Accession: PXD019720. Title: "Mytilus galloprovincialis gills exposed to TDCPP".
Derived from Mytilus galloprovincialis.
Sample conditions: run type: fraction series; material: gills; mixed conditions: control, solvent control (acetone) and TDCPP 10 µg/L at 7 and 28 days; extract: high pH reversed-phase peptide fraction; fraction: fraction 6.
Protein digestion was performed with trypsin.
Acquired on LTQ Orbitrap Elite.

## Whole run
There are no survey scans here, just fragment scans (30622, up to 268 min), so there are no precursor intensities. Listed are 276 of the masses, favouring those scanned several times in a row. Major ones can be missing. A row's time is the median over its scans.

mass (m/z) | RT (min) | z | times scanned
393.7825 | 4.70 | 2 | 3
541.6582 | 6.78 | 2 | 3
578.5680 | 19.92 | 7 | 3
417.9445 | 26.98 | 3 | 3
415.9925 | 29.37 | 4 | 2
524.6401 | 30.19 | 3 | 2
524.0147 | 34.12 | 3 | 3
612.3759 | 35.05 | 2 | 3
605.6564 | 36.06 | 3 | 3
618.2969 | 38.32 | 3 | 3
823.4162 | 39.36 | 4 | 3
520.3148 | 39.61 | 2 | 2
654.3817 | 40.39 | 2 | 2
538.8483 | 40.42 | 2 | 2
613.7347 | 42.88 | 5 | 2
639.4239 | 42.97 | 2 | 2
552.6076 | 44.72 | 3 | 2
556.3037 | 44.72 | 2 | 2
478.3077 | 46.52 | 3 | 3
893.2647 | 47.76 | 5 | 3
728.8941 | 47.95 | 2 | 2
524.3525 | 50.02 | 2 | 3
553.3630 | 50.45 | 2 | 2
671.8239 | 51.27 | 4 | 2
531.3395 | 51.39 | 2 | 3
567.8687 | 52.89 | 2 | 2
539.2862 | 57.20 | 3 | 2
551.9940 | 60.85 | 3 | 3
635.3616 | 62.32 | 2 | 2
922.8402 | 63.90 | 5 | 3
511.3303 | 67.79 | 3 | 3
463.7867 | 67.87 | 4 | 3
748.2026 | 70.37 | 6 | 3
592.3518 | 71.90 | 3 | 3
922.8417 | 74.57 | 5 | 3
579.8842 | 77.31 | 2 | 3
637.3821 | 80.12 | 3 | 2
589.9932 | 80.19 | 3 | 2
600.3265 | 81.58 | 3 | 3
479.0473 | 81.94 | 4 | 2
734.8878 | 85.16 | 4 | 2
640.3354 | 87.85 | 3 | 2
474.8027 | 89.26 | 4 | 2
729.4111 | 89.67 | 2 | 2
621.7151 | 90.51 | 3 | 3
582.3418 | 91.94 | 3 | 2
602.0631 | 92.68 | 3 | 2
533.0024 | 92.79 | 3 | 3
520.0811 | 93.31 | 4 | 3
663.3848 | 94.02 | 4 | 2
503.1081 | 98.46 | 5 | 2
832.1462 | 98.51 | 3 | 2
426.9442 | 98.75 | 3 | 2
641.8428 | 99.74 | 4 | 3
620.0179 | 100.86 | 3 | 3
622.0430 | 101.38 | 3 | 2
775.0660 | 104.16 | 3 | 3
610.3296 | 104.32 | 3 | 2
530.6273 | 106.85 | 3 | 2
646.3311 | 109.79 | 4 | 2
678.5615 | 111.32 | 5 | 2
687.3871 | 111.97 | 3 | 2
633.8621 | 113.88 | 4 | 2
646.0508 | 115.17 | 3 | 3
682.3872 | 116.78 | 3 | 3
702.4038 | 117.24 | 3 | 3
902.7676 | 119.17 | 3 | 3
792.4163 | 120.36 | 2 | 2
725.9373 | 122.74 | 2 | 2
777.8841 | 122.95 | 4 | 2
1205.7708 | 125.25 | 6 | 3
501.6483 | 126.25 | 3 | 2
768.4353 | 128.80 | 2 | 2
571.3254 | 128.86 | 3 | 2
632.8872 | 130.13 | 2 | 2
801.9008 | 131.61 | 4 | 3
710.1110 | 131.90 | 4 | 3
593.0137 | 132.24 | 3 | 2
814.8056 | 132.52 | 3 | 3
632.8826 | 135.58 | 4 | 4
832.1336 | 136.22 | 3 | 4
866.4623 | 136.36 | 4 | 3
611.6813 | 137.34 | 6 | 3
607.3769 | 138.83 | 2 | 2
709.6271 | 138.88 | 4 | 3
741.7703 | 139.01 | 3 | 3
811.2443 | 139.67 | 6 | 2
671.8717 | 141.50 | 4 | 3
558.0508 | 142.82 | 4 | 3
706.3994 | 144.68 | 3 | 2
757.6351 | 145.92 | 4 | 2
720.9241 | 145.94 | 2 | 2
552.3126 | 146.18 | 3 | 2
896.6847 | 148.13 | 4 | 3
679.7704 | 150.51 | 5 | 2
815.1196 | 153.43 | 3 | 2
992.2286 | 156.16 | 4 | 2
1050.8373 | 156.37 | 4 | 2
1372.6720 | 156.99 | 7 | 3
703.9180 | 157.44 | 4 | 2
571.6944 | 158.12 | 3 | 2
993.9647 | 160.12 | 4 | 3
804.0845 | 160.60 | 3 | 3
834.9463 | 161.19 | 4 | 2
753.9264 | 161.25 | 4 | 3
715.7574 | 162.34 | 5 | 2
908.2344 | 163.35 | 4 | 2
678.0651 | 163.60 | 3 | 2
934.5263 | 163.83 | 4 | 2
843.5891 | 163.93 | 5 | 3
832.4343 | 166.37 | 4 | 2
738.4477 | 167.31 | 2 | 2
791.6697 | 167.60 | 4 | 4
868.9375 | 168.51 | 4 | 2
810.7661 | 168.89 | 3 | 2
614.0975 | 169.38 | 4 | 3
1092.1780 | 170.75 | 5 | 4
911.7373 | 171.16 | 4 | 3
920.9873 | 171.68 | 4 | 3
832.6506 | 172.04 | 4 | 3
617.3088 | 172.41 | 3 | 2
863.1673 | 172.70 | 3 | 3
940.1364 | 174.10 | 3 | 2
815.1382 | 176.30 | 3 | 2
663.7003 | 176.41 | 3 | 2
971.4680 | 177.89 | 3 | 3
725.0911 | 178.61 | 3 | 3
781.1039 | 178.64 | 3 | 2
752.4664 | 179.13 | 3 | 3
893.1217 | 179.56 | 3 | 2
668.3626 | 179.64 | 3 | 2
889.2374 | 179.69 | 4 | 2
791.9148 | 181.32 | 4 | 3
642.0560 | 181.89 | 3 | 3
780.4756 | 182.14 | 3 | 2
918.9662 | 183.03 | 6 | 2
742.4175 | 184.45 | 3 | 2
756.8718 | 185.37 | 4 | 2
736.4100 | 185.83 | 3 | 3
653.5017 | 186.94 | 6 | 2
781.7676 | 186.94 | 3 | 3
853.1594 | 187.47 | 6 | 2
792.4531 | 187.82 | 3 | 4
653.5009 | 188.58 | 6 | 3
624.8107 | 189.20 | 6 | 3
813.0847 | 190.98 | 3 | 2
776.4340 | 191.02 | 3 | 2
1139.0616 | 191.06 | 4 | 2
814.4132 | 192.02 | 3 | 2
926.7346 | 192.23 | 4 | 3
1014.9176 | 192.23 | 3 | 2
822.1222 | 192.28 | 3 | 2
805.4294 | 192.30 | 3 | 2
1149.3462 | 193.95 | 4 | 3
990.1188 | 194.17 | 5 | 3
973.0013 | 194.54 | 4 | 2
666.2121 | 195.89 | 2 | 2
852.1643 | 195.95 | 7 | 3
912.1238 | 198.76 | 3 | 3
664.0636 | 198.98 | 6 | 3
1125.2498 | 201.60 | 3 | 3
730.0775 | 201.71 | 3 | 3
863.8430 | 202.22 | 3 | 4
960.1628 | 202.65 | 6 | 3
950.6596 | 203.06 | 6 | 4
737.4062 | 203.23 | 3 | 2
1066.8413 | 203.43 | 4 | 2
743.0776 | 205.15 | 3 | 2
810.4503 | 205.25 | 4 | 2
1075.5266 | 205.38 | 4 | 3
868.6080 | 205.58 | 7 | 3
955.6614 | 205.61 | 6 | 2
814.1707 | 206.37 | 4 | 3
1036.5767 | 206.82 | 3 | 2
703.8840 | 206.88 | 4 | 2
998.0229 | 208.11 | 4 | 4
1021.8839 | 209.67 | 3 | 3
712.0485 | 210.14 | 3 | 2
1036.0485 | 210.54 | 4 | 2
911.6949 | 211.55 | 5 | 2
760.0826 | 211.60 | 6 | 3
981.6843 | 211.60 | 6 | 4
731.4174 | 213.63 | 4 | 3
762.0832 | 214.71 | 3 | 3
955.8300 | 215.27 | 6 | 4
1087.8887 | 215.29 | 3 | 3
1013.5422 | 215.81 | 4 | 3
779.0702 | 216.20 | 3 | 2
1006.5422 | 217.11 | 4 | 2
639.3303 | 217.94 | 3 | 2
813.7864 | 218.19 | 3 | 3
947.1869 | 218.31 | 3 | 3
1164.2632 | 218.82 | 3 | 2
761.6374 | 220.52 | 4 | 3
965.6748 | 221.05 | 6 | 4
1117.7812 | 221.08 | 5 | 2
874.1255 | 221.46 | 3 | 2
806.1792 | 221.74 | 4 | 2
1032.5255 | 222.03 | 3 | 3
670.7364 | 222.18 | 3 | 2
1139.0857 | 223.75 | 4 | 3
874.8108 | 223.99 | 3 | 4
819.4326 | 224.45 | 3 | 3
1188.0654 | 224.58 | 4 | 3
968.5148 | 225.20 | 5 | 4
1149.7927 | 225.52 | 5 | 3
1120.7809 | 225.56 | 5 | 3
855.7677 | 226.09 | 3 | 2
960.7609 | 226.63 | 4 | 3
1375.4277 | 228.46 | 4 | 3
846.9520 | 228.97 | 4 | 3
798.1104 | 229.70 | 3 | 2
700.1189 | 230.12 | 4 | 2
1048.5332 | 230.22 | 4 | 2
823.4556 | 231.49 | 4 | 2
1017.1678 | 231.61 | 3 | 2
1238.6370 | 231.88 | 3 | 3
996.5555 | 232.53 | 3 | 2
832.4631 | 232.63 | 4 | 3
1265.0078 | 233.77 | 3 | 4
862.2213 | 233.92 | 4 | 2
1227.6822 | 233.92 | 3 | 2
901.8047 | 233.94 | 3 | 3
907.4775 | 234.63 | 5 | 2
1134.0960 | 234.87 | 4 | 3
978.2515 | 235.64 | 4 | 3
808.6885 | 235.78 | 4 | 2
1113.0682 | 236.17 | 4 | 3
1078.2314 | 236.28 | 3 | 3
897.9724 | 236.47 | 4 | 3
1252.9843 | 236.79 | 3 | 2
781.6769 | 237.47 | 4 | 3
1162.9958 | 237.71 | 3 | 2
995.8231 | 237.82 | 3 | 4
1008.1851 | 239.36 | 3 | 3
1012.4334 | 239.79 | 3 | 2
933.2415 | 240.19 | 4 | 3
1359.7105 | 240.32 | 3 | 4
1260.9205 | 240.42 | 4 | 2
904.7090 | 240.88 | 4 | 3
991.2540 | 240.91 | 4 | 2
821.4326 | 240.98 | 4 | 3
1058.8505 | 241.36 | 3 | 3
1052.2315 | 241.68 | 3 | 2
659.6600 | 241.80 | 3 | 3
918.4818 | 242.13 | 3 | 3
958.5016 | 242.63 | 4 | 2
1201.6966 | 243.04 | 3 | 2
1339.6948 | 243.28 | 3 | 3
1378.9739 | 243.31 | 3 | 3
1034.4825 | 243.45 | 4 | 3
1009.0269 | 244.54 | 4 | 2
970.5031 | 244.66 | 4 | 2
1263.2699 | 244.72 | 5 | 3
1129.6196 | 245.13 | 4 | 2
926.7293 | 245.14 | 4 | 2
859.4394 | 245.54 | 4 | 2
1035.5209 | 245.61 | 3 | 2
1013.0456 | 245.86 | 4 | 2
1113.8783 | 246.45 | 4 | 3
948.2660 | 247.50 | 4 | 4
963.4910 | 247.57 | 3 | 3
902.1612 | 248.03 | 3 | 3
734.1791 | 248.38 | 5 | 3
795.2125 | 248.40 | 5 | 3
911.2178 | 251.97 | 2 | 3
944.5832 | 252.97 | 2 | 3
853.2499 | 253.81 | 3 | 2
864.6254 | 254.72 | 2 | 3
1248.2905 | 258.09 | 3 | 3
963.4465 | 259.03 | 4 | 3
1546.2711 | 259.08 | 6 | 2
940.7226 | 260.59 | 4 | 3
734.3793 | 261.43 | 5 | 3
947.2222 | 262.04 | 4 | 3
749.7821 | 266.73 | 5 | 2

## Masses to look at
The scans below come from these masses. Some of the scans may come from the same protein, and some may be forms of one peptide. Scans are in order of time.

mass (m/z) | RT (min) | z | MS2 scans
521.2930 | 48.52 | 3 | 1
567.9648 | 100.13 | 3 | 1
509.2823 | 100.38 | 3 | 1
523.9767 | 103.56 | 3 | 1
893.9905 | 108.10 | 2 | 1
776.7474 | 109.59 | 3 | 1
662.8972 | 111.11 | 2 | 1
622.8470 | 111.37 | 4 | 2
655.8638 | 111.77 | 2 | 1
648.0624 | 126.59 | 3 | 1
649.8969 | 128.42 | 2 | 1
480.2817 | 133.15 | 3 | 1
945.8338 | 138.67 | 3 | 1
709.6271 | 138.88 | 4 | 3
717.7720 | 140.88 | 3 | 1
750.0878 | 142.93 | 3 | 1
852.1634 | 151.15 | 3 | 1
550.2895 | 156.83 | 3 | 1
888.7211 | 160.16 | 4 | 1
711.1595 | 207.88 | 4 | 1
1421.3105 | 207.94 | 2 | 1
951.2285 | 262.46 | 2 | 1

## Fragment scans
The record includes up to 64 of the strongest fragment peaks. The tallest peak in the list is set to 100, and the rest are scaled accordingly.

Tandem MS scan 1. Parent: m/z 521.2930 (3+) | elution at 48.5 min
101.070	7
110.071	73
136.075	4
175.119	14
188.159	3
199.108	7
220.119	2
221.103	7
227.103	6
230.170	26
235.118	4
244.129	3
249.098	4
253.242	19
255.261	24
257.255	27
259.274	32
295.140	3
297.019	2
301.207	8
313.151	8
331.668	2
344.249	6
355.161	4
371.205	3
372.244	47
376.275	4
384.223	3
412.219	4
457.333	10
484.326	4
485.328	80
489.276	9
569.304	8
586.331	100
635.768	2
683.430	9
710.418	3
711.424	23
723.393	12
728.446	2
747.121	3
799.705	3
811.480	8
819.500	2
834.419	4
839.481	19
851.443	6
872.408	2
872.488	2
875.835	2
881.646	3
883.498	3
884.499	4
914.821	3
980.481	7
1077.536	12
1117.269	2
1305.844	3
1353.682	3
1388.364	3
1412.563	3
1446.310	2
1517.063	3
Candidate sequences: {"[TMT6plex]-AAIPEQHPTNVR": "almost certain"}
Ion assignments:
- 586.33: y5
- 485.33: b3
- 110.07: immonium H
- 372.24: b2
- 230.17: cleaved tag
- 711.42: b5
- 839.48: b6
- 175.12: y1
- 723.39: y6
- 1077.54: y9
- 457.33: a3
- 683.43: a5
- 489.28: y4
- 301.21: b1
- 569.30: y5-NH3
- 313.15: int(PTN)
- 101.07: immonium Q
- 980.48: y8
- 199.11: int(PT)
- 227.10: int(PE)
- 344.25: a2
- 851.44: y7
- 834.42: y7-NH3
- 355.16: int(PEQ)
- 412.22: int(PTNV)
- 235.12: int(HP)
- 295.14: int(PTN-H2O)
- 371.21: y3-NH3

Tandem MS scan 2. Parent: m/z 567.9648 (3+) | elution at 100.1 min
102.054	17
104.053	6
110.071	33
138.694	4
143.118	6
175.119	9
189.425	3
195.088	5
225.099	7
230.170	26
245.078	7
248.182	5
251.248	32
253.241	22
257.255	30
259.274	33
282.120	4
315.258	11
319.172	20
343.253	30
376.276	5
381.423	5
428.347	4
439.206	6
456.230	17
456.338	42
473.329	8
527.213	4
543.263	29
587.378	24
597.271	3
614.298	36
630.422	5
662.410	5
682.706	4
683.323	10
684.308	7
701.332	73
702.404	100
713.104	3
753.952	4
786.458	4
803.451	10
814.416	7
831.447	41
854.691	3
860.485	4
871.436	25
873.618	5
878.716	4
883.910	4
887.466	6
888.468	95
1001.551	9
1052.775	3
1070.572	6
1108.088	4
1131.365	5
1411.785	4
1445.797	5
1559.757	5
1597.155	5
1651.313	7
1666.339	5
Candidate sequences: {"[TMT6plex]-LLMDEGLSASHGSR": "almost certain"}
Ion assignments:
- 702.40: b4
- 888.47: b6
- 701.33: y7
- 456.34: b2
- 831.45: b5
- 614.30: y6
- 110.07: immonium H
- 343.25: b1
- 543.26: y5
- 230.17: cleaved tag
- 871.44: y9
- 587.38: b3
- 319.17: y3
- 456.23: y4
- 102.05: immonium E
- 315.26: a1
- 683.32: y7-H2O
- 803.45: a5
- 175.12: y1
- 1001.55: b7
- 225.10: int(SH)
- 684.31: y7-NH3
- 245.08: int(DE)
- 814.42: y8
- 104.05: immonium M
- 439.21: y4-NH3
- 1070.57: b8-H2O
- 195.09: int(HG)
- 428.35: a2
- 282.12: int(SHG)
- 597.27: y6-NH3

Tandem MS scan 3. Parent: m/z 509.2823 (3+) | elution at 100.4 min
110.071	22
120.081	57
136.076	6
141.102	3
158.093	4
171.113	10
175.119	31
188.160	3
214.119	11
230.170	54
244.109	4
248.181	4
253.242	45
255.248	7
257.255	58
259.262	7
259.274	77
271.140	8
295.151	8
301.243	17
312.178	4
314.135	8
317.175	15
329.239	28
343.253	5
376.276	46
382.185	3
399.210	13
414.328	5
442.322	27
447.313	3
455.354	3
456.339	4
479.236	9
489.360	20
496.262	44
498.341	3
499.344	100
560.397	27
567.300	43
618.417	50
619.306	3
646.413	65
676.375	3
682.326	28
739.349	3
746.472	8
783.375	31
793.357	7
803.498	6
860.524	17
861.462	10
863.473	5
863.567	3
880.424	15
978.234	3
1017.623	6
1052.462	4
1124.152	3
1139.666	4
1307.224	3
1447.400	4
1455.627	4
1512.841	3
Candidate sequences: {"[TMT6plex]-VLGFPTDAPSHR": "almost certain"}
Ion assignments:
- 499.34: b3
- 646.41: b4
- 120.08: immonium F
- 230.17: cleaved tag
- 618.42: a4
- 496.26: y4
- 567.30: y5
- 175.12: y1
- 783.38: y7
- 329.24: b1
- 682.33: y6
- 442.32: b2
- 110.07: immonium H
- 301.24: a1
- 880.42: y8
- 399.21: y3
- 171.11: int(LG)
- 479.24: y4-NH3
- 314.14: int(PTD)
- 295.15: y2-NH3
- 414.33: a2
- 158.09: y1-NH3
- 312.18: y2
- 382.19: y3-NH3

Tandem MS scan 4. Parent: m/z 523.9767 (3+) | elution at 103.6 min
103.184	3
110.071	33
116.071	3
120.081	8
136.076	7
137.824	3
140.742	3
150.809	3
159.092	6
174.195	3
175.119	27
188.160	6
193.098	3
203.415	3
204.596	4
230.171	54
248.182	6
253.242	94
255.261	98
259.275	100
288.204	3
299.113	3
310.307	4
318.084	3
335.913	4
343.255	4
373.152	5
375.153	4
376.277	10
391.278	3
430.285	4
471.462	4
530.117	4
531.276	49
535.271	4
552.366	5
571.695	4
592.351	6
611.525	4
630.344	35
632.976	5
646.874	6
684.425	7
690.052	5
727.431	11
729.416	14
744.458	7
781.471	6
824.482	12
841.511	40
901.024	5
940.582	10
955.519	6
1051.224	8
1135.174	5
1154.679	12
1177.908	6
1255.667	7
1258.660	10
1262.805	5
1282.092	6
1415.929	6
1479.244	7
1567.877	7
Candidate sequences: {"[TMT6plex]-WDVVPPK[TMT6plex]DR": "almost certain"}
Ion assignments:
- 230.17: cleaved tag
- 531.28: b2
- 841.51: y5
- 630.34: b3
- 175.12: y1
- 729.42: b4
- 1154.68: y8
- 824.48: y5-NH3
- 727.43: y4-NH3
- 940.58: y6
- 744.46: y4
- 159.09: immonium W

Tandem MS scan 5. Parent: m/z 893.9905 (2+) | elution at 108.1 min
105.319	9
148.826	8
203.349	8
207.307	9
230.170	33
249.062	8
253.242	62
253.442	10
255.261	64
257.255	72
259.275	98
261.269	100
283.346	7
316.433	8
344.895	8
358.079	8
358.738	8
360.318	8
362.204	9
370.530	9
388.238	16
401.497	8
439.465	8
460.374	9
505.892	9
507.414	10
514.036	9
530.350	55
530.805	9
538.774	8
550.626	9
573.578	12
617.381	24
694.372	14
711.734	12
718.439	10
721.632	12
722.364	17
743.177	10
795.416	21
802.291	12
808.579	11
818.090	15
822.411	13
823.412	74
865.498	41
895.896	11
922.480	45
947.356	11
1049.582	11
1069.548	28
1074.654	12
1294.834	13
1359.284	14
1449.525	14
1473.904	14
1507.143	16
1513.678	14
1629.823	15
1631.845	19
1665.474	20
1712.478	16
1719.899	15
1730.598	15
Candidate sequences: {"[TMT6plex]-GTYGNTVFTSPGK[TMT6plex]": "almost certain"}
Ion assignments:
- 823.41: b6
- 530.35: y3
- 922.48: b7
- 865.50: y6
- 230.17: cleaved tag
- 1069.55: b8
- 617.38: y4
- 795.42: a6
- 722.36: b5
- 388.24: b2
- 694.37: a5

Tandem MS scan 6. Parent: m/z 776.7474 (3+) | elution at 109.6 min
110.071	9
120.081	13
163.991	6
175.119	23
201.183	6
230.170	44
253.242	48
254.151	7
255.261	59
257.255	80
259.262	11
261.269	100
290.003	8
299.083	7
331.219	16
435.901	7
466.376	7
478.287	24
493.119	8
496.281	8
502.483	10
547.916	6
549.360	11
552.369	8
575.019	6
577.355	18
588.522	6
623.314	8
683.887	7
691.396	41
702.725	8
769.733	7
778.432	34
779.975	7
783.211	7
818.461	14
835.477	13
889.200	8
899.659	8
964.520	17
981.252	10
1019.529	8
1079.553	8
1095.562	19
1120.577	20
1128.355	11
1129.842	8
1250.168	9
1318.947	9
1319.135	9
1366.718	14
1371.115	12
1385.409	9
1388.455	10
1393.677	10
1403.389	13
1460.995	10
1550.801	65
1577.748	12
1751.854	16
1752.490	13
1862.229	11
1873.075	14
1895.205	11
Candidate sequences: {"[TMT6plex]-TFVNSPSGTLMESTK[TMT6plex]DR": "almost certain"}
Ion assignments:
- 1550.80: y12
- 230.17: cleaved tag
- 691.40: b4
- 778.43: b5
- 478.29: b2
- 175.12: y1
- 1120.58: b9
- 1095.56: y7
- 577.36: b3
- 964.52: y6
- 1751.85: y14
- 331.22: b1
- 818.46: y5-NH3
- 1366.72: y10
- 120.08: immonium F
- 835.48: y5
- 549.36: a3
- 1019.53: b8

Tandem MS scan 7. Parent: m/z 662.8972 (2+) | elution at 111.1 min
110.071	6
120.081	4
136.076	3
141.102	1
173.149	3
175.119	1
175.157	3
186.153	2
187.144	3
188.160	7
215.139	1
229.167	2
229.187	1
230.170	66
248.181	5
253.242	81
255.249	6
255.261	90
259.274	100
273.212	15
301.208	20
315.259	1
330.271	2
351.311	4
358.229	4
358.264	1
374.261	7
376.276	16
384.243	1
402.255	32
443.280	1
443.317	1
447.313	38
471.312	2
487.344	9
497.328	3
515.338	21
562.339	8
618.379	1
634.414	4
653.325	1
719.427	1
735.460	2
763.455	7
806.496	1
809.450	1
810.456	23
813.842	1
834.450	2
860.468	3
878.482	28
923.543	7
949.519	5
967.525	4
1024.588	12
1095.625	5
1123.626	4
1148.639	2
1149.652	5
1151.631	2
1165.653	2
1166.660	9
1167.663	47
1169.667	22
Candidate sequences: {"[TMT6plex]-ATIFTDAK[TMT6plex]": "almost certain"}
Ion assignments:
- 230.17: cleaved tag
- 447.31: y2
- 402.26: b2
- 878.48: b6
- 810.46: y5
- 515.34: b3
- 301.21: b1
- 376.28: y1
- 273.21: a1
- 1024.59: y7
- 487.34: a3
- 562.34: y3
- 374.26: a2
- 923.54: y6
- 763.46: b5
- 949.52: b7
- 120.08: immonium F
- 497.33: b3-H2O
- 860.47: b6-H2O
- 735.46: a5
- 384.24: b2-H2O
- 358.26: y1-H2O

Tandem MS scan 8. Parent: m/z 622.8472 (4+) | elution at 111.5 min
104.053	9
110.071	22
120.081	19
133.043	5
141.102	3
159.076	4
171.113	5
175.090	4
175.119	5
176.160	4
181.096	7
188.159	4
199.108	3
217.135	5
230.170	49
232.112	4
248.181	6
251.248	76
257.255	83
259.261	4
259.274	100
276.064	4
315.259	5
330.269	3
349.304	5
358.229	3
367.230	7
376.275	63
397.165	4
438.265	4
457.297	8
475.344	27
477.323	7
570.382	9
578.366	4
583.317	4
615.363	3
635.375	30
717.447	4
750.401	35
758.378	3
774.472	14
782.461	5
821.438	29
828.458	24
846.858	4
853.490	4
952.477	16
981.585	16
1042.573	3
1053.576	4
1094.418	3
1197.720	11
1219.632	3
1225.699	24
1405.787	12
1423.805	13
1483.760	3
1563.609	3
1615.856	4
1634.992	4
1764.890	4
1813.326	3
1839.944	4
Candidate sequences: {"[TMT6plex]-HAGK[TMT6plex]EPFPTIMADC[Carbamidomethyl]VK[TMT6plex]": "almost certain"}
Ion assignments:
- 376.28: y1
- 230.17: cleaved tag
- 750.40: y4
- 635.38: y3
- 821.44: y5
- 475.34: y2
- 1225.70: b7
- 110.07: immonium H
- 120.08: immonium F
- 981.59: b5
- 952.48: y6
- 1423.81: b9
- 1405.79: b9-H2O
- 1197.72: a7
- 104.05: immonium M
- 367.23: b1
- 133.04: immonium C(cam)
- 438.27: b2
- 615.36: int(AGK[TMT6plex]E)

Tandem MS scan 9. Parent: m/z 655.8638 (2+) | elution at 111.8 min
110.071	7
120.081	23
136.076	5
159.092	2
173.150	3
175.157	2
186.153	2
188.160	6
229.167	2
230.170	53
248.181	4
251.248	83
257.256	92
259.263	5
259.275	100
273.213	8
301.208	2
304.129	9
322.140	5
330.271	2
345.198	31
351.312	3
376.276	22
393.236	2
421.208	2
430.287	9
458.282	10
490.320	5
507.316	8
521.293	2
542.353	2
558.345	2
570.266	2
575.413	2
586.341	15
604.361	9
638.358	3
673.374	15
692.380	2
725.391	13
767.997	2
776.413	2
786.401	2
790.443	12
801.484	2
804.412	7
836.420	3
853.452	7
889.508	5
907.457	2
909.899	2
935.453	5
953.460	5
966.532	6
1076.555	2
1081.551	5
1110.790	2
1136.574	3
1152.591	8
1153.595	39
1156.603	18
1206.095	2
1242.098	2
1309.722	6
Candidate sequences: {"[TMT6plex]-DIQSMMK[TMT6plex]": "almost certain"}
Ion assignments:
- 230.17: cleaved tag
- 345.20: b1
- 376.28: y1
- 586.34: b3
- 673.37: b4
- 725.39: y4
- 458.28: b2
- 430.29: a2
- 507.32: y2
- 804.41: b5
- 853.45: y5
- 966.53: y6
- 935.45: b6
- 836.42: y5-NH3
- 638.36: y3
- 786.40: b5-H2O
- 558.35: a3
- 907.46: a6

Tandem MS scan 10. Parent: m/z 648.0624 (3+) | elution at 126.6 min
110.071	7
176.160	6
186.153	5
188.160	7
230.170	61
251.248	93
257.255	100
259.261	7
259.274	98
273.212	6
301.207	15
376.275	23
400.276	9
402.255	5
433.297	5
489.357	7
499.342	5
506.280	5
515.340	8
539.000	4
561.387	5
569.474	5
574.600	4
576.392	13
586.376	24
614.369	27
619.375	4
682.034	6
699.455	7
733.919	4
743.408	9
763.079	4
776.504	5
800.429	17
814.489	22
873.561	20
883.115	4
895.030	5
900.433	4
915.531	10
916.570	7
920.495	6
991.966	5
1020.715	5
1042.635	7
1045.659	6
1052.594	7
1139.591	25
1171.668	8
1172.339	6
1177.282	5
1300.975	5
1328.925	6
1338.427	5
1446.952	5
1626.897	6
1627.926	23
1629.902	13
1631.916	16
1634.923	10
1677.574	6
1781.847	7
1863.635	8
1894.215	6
Candidate sequences: {"[TMT6plex]-AVVDEGLRPSLSLK[TMT6plex]": "almost certain"}
Ion assignments:
- 230.17: cleaved tag
- 614.37: b4
- 586.38: a4
- 376.28: y1
- 873.56: y6
- 800.43: b6
- 301.21: b1
- 576.39: y3
- 743.41: b5
- 400.28: b2
- 515.34: y7(2+)
- 489.36: y2
- 1052.59: b8-NH3
- 273.21: a1
- 499.34: b3
- 776.50: y5

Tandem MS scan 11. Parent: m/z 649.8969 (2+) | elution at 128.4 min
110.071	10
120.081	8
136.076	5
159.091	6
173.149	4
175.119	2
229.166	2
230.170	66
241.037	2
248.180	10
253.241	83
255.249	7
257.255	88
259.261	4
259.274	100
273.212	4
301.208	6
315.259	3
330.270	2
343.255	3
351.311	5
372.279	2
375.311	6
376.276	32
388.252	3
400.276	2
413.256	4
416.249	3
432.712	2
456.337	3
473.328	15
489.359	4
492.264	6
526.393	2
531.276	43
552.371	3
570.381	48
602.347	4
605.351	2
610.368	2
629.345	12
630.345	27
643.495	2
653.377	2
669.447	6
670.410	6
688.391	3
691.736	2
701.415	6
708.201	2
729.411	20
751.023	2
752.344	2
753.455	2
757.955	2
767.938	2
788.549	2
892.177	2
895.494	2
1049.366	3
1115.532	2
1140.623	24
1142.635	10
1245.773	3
Relative to scan 4, this peptide measures about 271.13 Da lighter. Recurring here: that scan's b2, b3 and b4. Moved by the same mass: that scan's y4 to 473.33 (y2 here), y5 to 570.38 (y3 here), y6 to 669.45 (y4 here).
Candidate sequences: {"[TMT6plex]-WDVVPPK[TMT6plex]": "highly likely"}
Ion assignments:
- 230.17: cleaved tag
- 570.38: y3
- 531.28: b2
- 376.28: y1
- 630.35: b3
- 729.41: b4
- 473.33: y2
- 159.09: immonium W
- 669.45: y4
- 701.42: a4
- 602.35: a3
- 388.25: a1
- 552.37: y3-H2O
- 416.25: b1

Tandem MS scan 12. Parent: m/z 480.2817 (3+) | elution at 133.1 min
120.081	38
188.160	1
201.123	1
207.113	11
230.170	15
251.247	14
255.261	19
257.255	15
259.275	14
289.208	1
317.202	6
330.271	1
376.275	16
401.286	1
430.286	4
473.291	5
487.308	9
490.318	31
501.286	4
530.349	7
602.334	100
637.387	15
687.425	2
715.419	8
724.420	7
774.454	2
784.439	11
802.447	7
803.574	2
Candidate sequences: {"[TMT6plex]-SLGDISFNK[TMT6plex]": "almost certain"}
Ion assignments:
- 602.33: b4
- 120.08: immonium F
- 490.32: y2
- 376.28: y1
- 637.39: y3
- 230.17: cleaved tag
- 784.44: b6-H2O
- 487.31: b3
- 715.42: b5
- 724.42: y4
- 802.45: b6
- 317.20: b1
- 473.29: y2-NH3
- 430.29: b2
- 687.43: a5
- 774.45: a6
- 289.21: a1
- 201.12: int(IS)

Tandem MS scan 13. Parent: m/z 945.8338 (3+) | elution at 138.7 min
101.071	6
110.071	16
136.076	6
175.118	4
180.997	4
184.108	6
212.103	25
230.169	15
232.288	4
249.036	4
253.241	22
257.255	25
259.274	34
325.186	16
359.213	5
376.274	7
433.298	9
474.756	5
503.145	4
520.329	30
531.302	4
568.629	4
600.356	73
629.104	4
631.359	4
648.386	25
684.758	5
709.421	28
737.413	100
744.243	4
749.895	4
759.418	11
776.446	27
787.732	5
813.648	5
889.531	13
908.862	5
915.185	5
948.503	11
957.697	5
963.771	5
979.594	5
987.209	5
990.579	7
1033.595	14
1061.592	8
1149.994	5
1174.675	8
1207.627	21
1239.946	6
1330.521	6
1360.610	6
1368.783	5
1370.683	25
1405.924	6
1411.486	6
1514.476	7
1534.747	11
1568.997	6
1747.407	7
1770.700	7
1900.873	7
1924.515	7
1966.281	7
Candidate sequences: {"[TMT6plex]-ELQHPNIIQYYGC[Carbamidomethyl]TLQQSGK[TMT6plex]": "almost certain"}
Ion assignments:
- 737.41: b4
- 600.36: b3
- 520.33: y3
- 709.42: a4
- 776.45: y5
- 1370.68: y10
- 212.10: int(PN)
- 648.39: y4
- 1207.63: y9
- 110.07: immonium H
- 325.19: int(PNI)
- 230.17: cleaved tag
- 1033.60: a7
- 889.53: y6
- 759.42: y5-NH3
- 948.50: b6
- 433.30: y2
- 1174.68: b8
- 1061.59: b7
- 376.27: y1
- 990.58: y7
- 184.11: int(PN-CO)
- 101.07: immonium Q
- 136.08: immonium Y
- 359.21: b1
- 474.76: b6(2+)
- 531.30: b7(2+)
- 631.36: y4-NH3

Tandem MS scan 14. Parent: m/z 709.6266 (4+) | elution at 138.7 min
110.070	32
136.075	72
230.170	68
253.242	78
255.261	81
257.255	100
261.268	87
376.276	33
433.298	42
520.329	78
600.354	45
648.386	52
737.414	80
Same neutral mass as scan 13, at another charge and at about the same time. The peaks in common include that scan's b3, b4, y1, y2, y3 and y4.
Candidate sequences: {"[TMT6plex]-ELQHPNIIQYYGC[Carbamidomethyl]TLQQSGK[TMT6plex]": "highly likely"}
Ion assignments:
- 737.41: b4
- 520.33: y3
- 136.08: immonium Y
- 230.17: cleaved tag
- 648.39: y4
- 600.35: b3
- 433.30: y2
- 376.28: y1
- 110.07: immonium H

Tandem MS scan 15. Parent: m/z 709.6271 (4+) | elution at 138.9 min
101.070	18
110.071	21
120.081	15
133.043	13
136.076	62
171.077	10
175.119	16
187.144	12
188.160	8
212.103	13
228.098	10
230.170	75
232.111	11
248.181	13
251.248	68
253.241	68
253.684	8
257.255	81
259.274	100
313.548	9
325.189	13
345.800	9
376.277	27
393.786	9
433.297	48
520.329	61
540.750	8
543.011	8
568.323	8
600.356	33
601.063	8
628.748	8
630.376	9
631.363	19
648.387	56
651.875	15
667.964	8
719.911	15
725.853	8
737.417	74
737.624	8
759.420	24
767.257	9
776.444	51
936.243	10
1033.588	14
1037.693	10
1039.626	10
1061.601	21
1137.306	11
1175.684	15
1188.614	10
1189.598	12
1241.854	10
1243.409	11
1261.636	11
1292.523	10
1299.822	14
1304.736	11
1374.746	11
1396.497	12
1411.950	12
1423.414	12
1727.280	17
Same neutral mass as scan 13, at another charge and at about the same time. Shared peaks include scan 13's b3, b4, b7, y1, y2, y3, y4 and y5.
Candidate sequences: {"[TMT6plex]-ELQHPNIIQYYGC[Carbamidomethyl]TLQQSGK[TMT6plex]": "highly likely"}
Ion assignments:
- 230.17: cleaved tag
- 737.42: b4
- 136.08: immonium Y
- 520.33: y3
- 648.39: y4
- 776.44: y5
- 433.30: y2
- 600.36: b3
- 376.28: y1
- 759.42: y5-NH3
- 1061.60: b7
- 110.07: immonium H
- 631.36: y4-NH3
- 101.07: immonium Q
- 651.88: b9(2+)
- 133.04: immonium C(cam)
- 325.19: int(PNI)
- 630.38: y4-H2O

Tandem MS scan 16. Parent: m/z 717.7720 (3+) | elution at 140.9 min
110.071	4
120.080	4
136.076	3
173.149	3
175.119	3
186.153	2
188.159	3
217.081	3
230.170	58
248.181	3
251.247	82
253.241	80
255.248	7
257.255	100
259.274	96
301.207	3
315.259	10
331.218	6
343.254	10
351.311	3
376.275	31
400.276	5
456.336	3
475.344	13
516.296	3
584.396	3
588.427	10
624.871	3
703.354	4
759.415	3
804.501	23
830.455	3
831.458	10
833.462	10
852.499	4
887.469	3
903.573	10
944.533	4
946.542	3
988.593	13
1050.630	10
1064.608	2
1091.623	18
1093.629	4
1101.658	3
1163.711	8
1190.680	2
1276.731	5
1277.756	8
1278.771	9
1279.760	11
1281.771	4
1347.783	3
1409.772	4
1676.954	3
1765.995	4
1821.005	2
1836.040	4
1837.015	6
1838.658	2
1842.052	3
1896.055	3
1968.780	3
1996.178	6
Candidate sequences: {"[TMT6plex]-TANK[TMT6plex]DIFVSELVK[TMT6plex]": "almost certain"}
Ion assignments:
- 230.17: cleaved tag
- 376.28: y1
- 804.50: y5
- 475.34: y2
- 988.59: b5
- 903.57: y6
- 588.43: y3
- 1050.63: y7
- 1278.77: y9
- 1163.71: y8
- 331.22: b1
- 120.08: immonium F
- 624.87: b7(2+)
- 1101.66: b6
- 1676.95: b11
- 516.30: b3
- 1347.78: b8

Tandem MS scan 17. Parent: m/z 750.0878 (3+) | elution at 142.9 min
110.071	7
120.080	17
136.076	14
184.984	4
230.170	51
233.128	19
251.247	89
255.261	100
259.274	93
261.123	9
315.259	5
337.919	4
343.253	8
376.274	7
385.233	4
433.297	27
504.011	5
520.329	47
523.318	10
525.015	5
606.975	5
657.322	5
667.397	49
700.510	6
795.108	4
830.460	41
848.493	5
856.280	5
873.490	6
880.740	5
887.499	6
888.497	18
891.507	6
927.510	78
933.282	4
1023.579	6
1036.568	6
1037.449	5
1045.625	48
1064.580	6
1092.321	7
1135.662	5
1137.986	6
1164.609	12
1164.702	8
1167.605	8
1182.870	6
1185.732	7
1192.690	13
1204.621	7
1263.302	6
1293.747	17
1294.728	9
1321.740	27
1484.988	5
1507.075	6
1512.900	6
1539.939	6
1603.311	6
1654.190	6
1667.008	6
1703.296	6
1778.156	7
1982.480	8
Candidate sequences: {"[TMT6plex]-LK[TMT6plex]TEDFEPYFSGK[TMT6plex]": "almost certain"}
Ion assignments:
- 927.51: y6
- 230.17: cleaved tag
- 667.40: y4
- 1045.63: b5
- 520.33: y3
- 830.46: y5
- 1321.74: b7
- 433.30: y2
- 1293.75: a7
- 120.08: immonium F
- 136.08: immonium Y
- 1192.69: b6
- 523.32: b5(2+)
- 1164.70: a6
- 343.25: b1
- 376.27: y1
- 700.51: b2
- 315.26: a1

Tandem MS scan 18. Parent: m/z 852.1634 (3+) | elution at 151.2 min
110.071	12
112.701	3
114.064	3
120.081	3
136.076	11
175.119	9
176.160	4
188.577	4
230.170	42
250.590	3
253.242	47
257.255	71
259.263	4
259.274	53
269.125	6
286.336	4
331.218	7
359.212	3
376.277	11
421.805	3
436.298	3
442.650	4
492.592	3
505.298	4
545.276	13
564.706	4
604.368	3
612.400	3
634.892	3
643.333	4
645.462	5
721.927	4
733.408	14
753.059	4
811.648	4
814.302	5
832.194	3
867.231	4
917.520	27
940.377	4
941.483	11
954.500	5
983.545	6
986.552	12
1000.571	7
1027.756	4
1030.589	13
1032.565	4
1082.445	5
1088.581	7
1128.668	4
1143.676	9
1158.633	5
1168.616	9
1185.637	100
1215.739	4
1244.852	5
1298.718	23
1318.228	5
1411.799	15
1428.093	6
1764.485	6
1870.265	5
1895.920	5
Candidate sequences: {"[TMT6plex]-EADK[TMT6plex]QLLLPGNPQGTFLVR": "almost certain"}
Ion assignments:
- 1185.64: y11
- 230.17: cleaved tag
- 917.52: y8
- 1298.72: y12
- 1411.80: y13
- 1030.59: b5
- 545.28: b3
- 1143.68: b6
- 1168.62: y11-NH3
- 175.12: y1
- 331.22: a1
- 1088.58: y10
- 269.13: int(PGN)
- 359.21: b1
- 120.08: immonium F

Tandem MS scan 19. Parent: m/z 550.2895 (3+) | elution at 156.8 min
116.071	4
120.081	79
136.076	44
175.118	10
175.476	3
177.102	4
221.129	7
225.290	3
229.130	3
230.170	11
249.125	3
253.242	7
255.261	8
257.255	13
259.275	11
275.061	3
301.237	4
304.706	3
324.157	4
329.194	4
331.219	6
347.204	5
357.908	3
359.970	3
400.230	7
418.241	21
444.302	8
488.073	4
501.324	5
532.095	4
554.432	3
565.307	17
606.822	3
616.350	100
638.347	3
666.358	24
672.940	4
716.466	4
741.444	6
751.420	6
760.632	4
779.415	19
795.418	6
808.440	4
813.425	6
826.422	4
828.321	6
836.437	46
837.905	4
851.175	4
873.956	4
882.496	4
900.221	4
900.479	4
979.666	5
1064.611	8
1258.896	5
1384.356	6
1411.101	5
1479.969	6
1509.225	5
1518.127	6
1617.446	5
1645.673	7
Candidate sequences: {"[TMT6plex]-TLGDYGFTFATAR": "almost certain"}
Ion assignments:
- 616.35: b4
- 120.08: immonium F
- 836.44: b6
- 136.08: immonium Y
- 666.36: y6
- 418.24: y4
- 779.42: b5
- 565.31: y5
- 230.17: cleaved tag
- 175.12: y1
- 444.30: b2
- 221.13: int(FT-CO)
- 400.23: y4-H2O
- 331.22: b1
- 795.42: y7-H2O
- 813.43: y7
- 751.42: a5
- 347.20: y3
- 501.32: b3
- 808.44: a6
- 329.19: y3-H2O
- 229.13: y2-NH3
- 249.13: int(FT)

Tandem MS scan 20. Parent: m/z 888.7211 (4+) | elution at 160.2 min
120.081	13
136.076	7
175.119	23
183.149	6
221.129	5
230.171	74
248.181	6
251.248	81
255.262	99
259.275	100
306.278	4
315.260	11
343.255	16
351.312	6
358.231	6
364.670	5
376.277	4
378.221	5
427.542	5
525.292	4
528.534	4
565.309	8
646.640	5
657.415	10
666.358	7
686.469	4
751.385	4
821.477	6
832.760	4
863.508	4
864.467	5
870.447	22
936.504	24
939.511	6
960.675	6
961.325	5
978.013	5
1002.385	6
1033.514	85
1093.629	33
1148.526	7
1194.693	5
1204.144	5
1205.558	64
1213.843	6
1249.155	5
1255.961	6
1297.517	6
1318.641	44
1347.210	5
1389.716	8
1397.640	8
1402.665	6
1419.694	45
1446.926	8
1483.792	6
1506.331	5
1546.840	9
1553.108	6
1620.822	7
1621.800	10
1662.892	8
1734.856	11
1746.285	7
Against scan 19, the neutral mass is about 1903.01 Da heavier. The peaks in common include that scan's y1, y5 and y6.
Candidate sequences: {"[TMT6plex]-LYK[TMT6plex]DDQPLDDNK[TMT6plex]TLGDYGFTFATAR": "almost certain"}
Ion assignments:
- 1033.51: y9
- 230.17: cleaved tag
- 1205.56: y11
- 1419.69: y13
- 1318.64: y12
- 1093.63: b5
- 175.12: y1
- 870.45: y8
- 343.26: b1
- 120.08: immonium F
- 315.26: a1
- 1546.84: b9
- 565.31: y5
- 1148.53: y10
- 136.08: immonium Y
- 666.36: y6
- 1402.67: y13-NH3
- 751.39: int(YK[TMT6plex]DD)

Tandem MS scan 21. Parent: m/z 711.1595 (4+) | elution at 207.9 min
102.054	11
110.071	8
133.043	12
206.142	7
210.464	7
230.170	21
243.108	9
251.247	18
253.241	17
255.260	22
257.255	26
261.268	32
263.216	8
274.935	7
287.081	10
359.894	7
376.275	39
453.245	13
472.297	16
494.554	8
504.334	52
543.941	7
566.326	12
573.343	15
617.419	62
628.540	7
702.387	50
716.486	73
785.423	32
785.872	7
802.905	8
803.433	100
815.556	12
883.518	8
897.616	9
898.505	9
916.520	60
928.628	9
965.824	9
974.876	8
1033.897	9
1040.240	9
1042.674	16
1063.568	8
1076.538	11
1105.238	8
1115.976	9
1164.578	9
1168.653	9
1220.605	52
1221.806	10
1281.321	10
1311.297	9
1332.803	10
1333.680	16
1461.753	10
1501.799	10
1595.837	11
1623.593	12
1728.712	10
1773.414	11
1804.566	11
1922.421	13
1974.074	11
Candidate sequences: {"[TMT6plex]-EITETIC[Carbamidomethyl]SGIQPLQNLVVLQK[TMT6plex]": "almost certain"}
Ion assignments:
- 803.43: b5
- 716.49: y4
- 617.42: y3
- 916.52: b6
- 504.33: y2
- 1220.61: b9
- 702.39: b4
- 376.28: y1
- 785.42: b5-H2O
- 230.17: cleaved tag
- 472.30: b2
- 1042.67: y7
- 1333.68: b10
- 573.34: b3
- 453.25: int(PLQN)
- 133.04: immonium C(cam)
- 815.56: y5
- 566.33: int(PLQNL)
- 1076.54: b7
- 102.05: immonium E
- 1461.75: b11
- 928.63: y6
- 898.51: b6-H2O
- 243.11: int(QN)

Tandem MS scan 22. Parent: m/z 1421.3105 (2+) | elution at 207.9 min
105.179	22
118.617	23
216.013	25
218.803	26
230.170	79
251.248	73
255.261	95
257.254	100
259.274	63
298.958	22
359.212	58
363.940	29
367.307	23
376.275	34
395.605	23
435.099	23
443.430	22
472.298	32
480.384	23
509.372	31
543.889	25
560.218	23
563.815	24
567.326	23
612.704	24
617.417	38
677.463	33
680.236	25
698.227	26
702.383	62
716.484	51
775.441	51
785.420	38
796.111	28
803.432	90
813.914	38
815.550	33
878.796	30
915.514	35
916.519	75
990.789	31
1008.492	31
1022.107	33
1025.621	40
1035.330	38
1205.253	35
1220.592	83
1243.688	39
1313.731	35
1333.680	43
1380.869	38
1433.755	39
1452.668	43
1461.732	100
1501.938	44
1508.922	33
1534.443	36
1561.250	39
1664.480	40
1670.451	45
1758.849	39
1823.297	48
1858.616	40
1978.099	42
Same neutral mass as scan 21, in a different charge state and at about the same time. The peaks in common include scan 21's b6, b9, b10, b11, y1, y3, y4 and y5.
Candidate sequences: {"[TMT6plex]-EITETIC[Carbamidomethyl]SGIQPLQNLVVLQK[TMT6plex]": "almost certain"}
Ion assignments:
- 1461.73: b11
- 803.43: b5
- 1220.59: b9
- 230.17: cleaved tag
- 916.52: b6
- 702.38: b4
- 359.21: b1
- 775.44: a5
- 716.48: y4
- 1333.68: b10
- 1380.87: y10
- 785.42: b5-H2O
- 617.42: y3
- 376.28: y1
- 1508.92: y11
- 815.55: y5
- 472.30: b2

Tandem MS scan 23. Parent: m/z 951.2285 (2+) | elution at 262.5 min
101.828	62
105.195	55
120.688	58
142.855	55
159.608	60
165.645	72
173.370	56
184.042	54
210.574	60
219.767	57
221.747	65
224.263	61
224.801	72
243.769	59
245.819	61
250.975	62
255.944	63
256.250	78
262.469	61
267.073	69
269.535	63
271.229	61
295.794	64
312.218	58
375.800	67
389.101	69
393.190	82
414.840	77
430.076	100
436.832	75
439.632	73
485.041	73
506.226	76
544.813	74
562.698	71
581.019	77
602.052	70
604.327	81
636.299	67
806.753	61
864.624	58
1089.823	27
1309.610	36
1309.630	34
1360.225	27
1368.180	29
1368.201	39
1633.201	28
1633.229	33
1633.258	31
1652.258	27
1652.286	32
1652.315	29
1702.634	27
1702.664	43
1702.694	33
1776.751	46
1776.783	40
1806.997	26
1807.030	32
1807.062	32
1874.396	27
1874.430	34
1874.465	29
Candidate sequences: none found

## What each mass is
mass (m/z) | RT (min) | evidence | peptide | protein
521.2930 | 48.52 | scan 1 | [TMT6plex]-AAIPEQHPTNVR | Neuronal cell adhesion molecule (A0A8B6CI58)
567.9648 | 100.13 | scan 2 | [TMT6plex]-LLMDEGLSASHGSR | a variant or close relative of VWFA domain-containing protein (A0A8B6EJF4)
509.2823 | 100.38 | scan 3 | [TMT6plex]-VLGFPTDAPSHR | Guanine nucleotide exchange factor VAV (A0A8B6GFJ4)
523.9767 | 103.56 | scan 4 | [TMT6plex]-WDVVPPK[TMT6plex]DR | Receptor-interacting serine/threonine-protein kinase 5 (A0A8B6D3Z5)
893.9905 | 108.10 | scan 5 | [TMT6plex]-GTYGNTVFTSPGK[TMT6plex] | Uncharacterized protein (A0A8B6ENC1)
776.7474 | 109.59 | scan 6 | [TMT6plex]-TFVNSPSGTLMESTK[TMT6plex]DR | Uncharacterized protein (A0A8B6ENC1)
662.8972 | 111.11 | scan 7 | [TMT6plex]-ATIFTDAK[TMT6plex] | Elongin-B (A0A8B6FP56)
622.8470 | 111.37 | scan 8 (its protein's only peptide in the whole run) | [TMT6plex]-HAGK[TMT6plex]EPFPTIMADC[Carbamidomethyl]VK[TMT6plex] | Asparaginyl-tRNA synthetase (A0A8B6H8N6) (rests on one peptide)
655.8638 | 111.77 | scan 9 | [TMT6plex]-DIQSMMK[TMT6plex] | Receptor-interacting serine/threonine-protein kinase 5 (A0A8B6D3Z5)
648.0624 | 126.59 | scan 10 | [TMT6plex]-AVVDEGLRPSLSLK[TMT6plex] | Receptor-interacting serine/threonine-protein kinase 5 (A0A8B6D3Z5)
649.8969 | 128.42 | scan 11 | [TMT6plex]-WDVVPPK[TMT6plex] | Receptor-interacting serine/threonine-protein kinase 5 (A0A8B6D3Z5)
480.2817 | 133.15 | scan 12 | [TMT6plex]-SLGDISFNK[TMT6plex] | VWFA domain-containing protein (A0A8B6EJF4)
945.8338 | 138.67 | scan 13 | [TMT6plex]-ELQHPNIIQYYGC[Carbamidomethyl]TLQQSGK[TMT6plex] | Receptor-interacting serine/threonine-protein kinase 5 (A0A8B6D3Z5)
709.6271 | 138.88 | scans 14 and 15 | [TMT6plex]-ELQHPNIIQYYGC[Carbamidomethyl]TLQQSGK[TMT6plex] | Receptor-interacting serine/threonine-protein kinase 5 (A0A8B6D3Z5)
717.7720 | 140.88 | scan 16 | [TMT6plex]-TANK[TMT6plex]DIFVSELVK[TMT6plex] | Receptor-interacting serine/threonine-protein kinase 5 (A0A8B6D3Z5)
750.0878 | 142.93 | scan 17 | [TMT6plex]-LK[TMT6plex]TEDFEPYFSGK[TMT6plex] | Cilia- and flagella-associated protein 299 (A0A8B6FJS1)
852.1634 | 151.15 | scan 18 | [TMT6plex]-EADK[TMT6plex]QLLLPGNPQGTFLVR | Tyrosine-protein kinase (A0A8B6HGT8)
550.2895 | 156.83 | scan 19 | [TMT6plex]-TLGDYGFTFATAR | Elongin-B (A0A8B6FP56)
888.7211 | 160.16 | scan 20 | [TMT6plex]-LYK[TMT6plex]DDQPLDDNK[TMT6plex]TLGDYGFTFATAR | Elongin-B (A0A8B6FP56)
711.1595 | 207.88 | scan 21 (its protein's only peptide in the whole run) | [TMT6plex]-EITETIC[Carbamidomethyl]SGIQPLQNLVVLQK[TMT6plex] | Maleylacetoacetate isomerase (A0A8B6HT34) (rests on one peptide)
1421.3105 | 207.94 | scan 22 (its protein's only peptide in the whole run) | [TMT6plex]-EITETIC[Carbamidomethyl]SGIQPLQNLVVLQK[TMT6plex] | Maleylacetoacetate isomerase (A0A8B6HT34) (rests on one peptide)
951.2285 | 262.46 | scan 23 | unknown | -

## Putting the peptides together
- Scans 2 and 12: 2 peptides of VWFA domain-containing protein (MGAL_10B053114, A0A8B6EJF4) or of its close relatives.
- Scans 4, 9, 10, 11, 13, 14, 15 and 16: 6 peptides of Receptor-interacting serine/threonine-protein kinase 5 (MGAL_10B022199, A0A8B6D3Z5). These scans cover residues 17-23, 35-47, 301-309, 736-755 and 914-927 of its 965 residues.
- Scans 5 and 6: 2 peptides of Uncharacterized protein (MGAL_10B009204, A0A8B6ENC1). These scans cover residues 512-528 and 534-546 of its 691 residues.
- Scans 7, 19 and 20: 3 peptides of Elongin-B (MGAL_10B029034, A0A8B6FP56). These scans cover residues 40-47 and 72-96 of its 147 residues.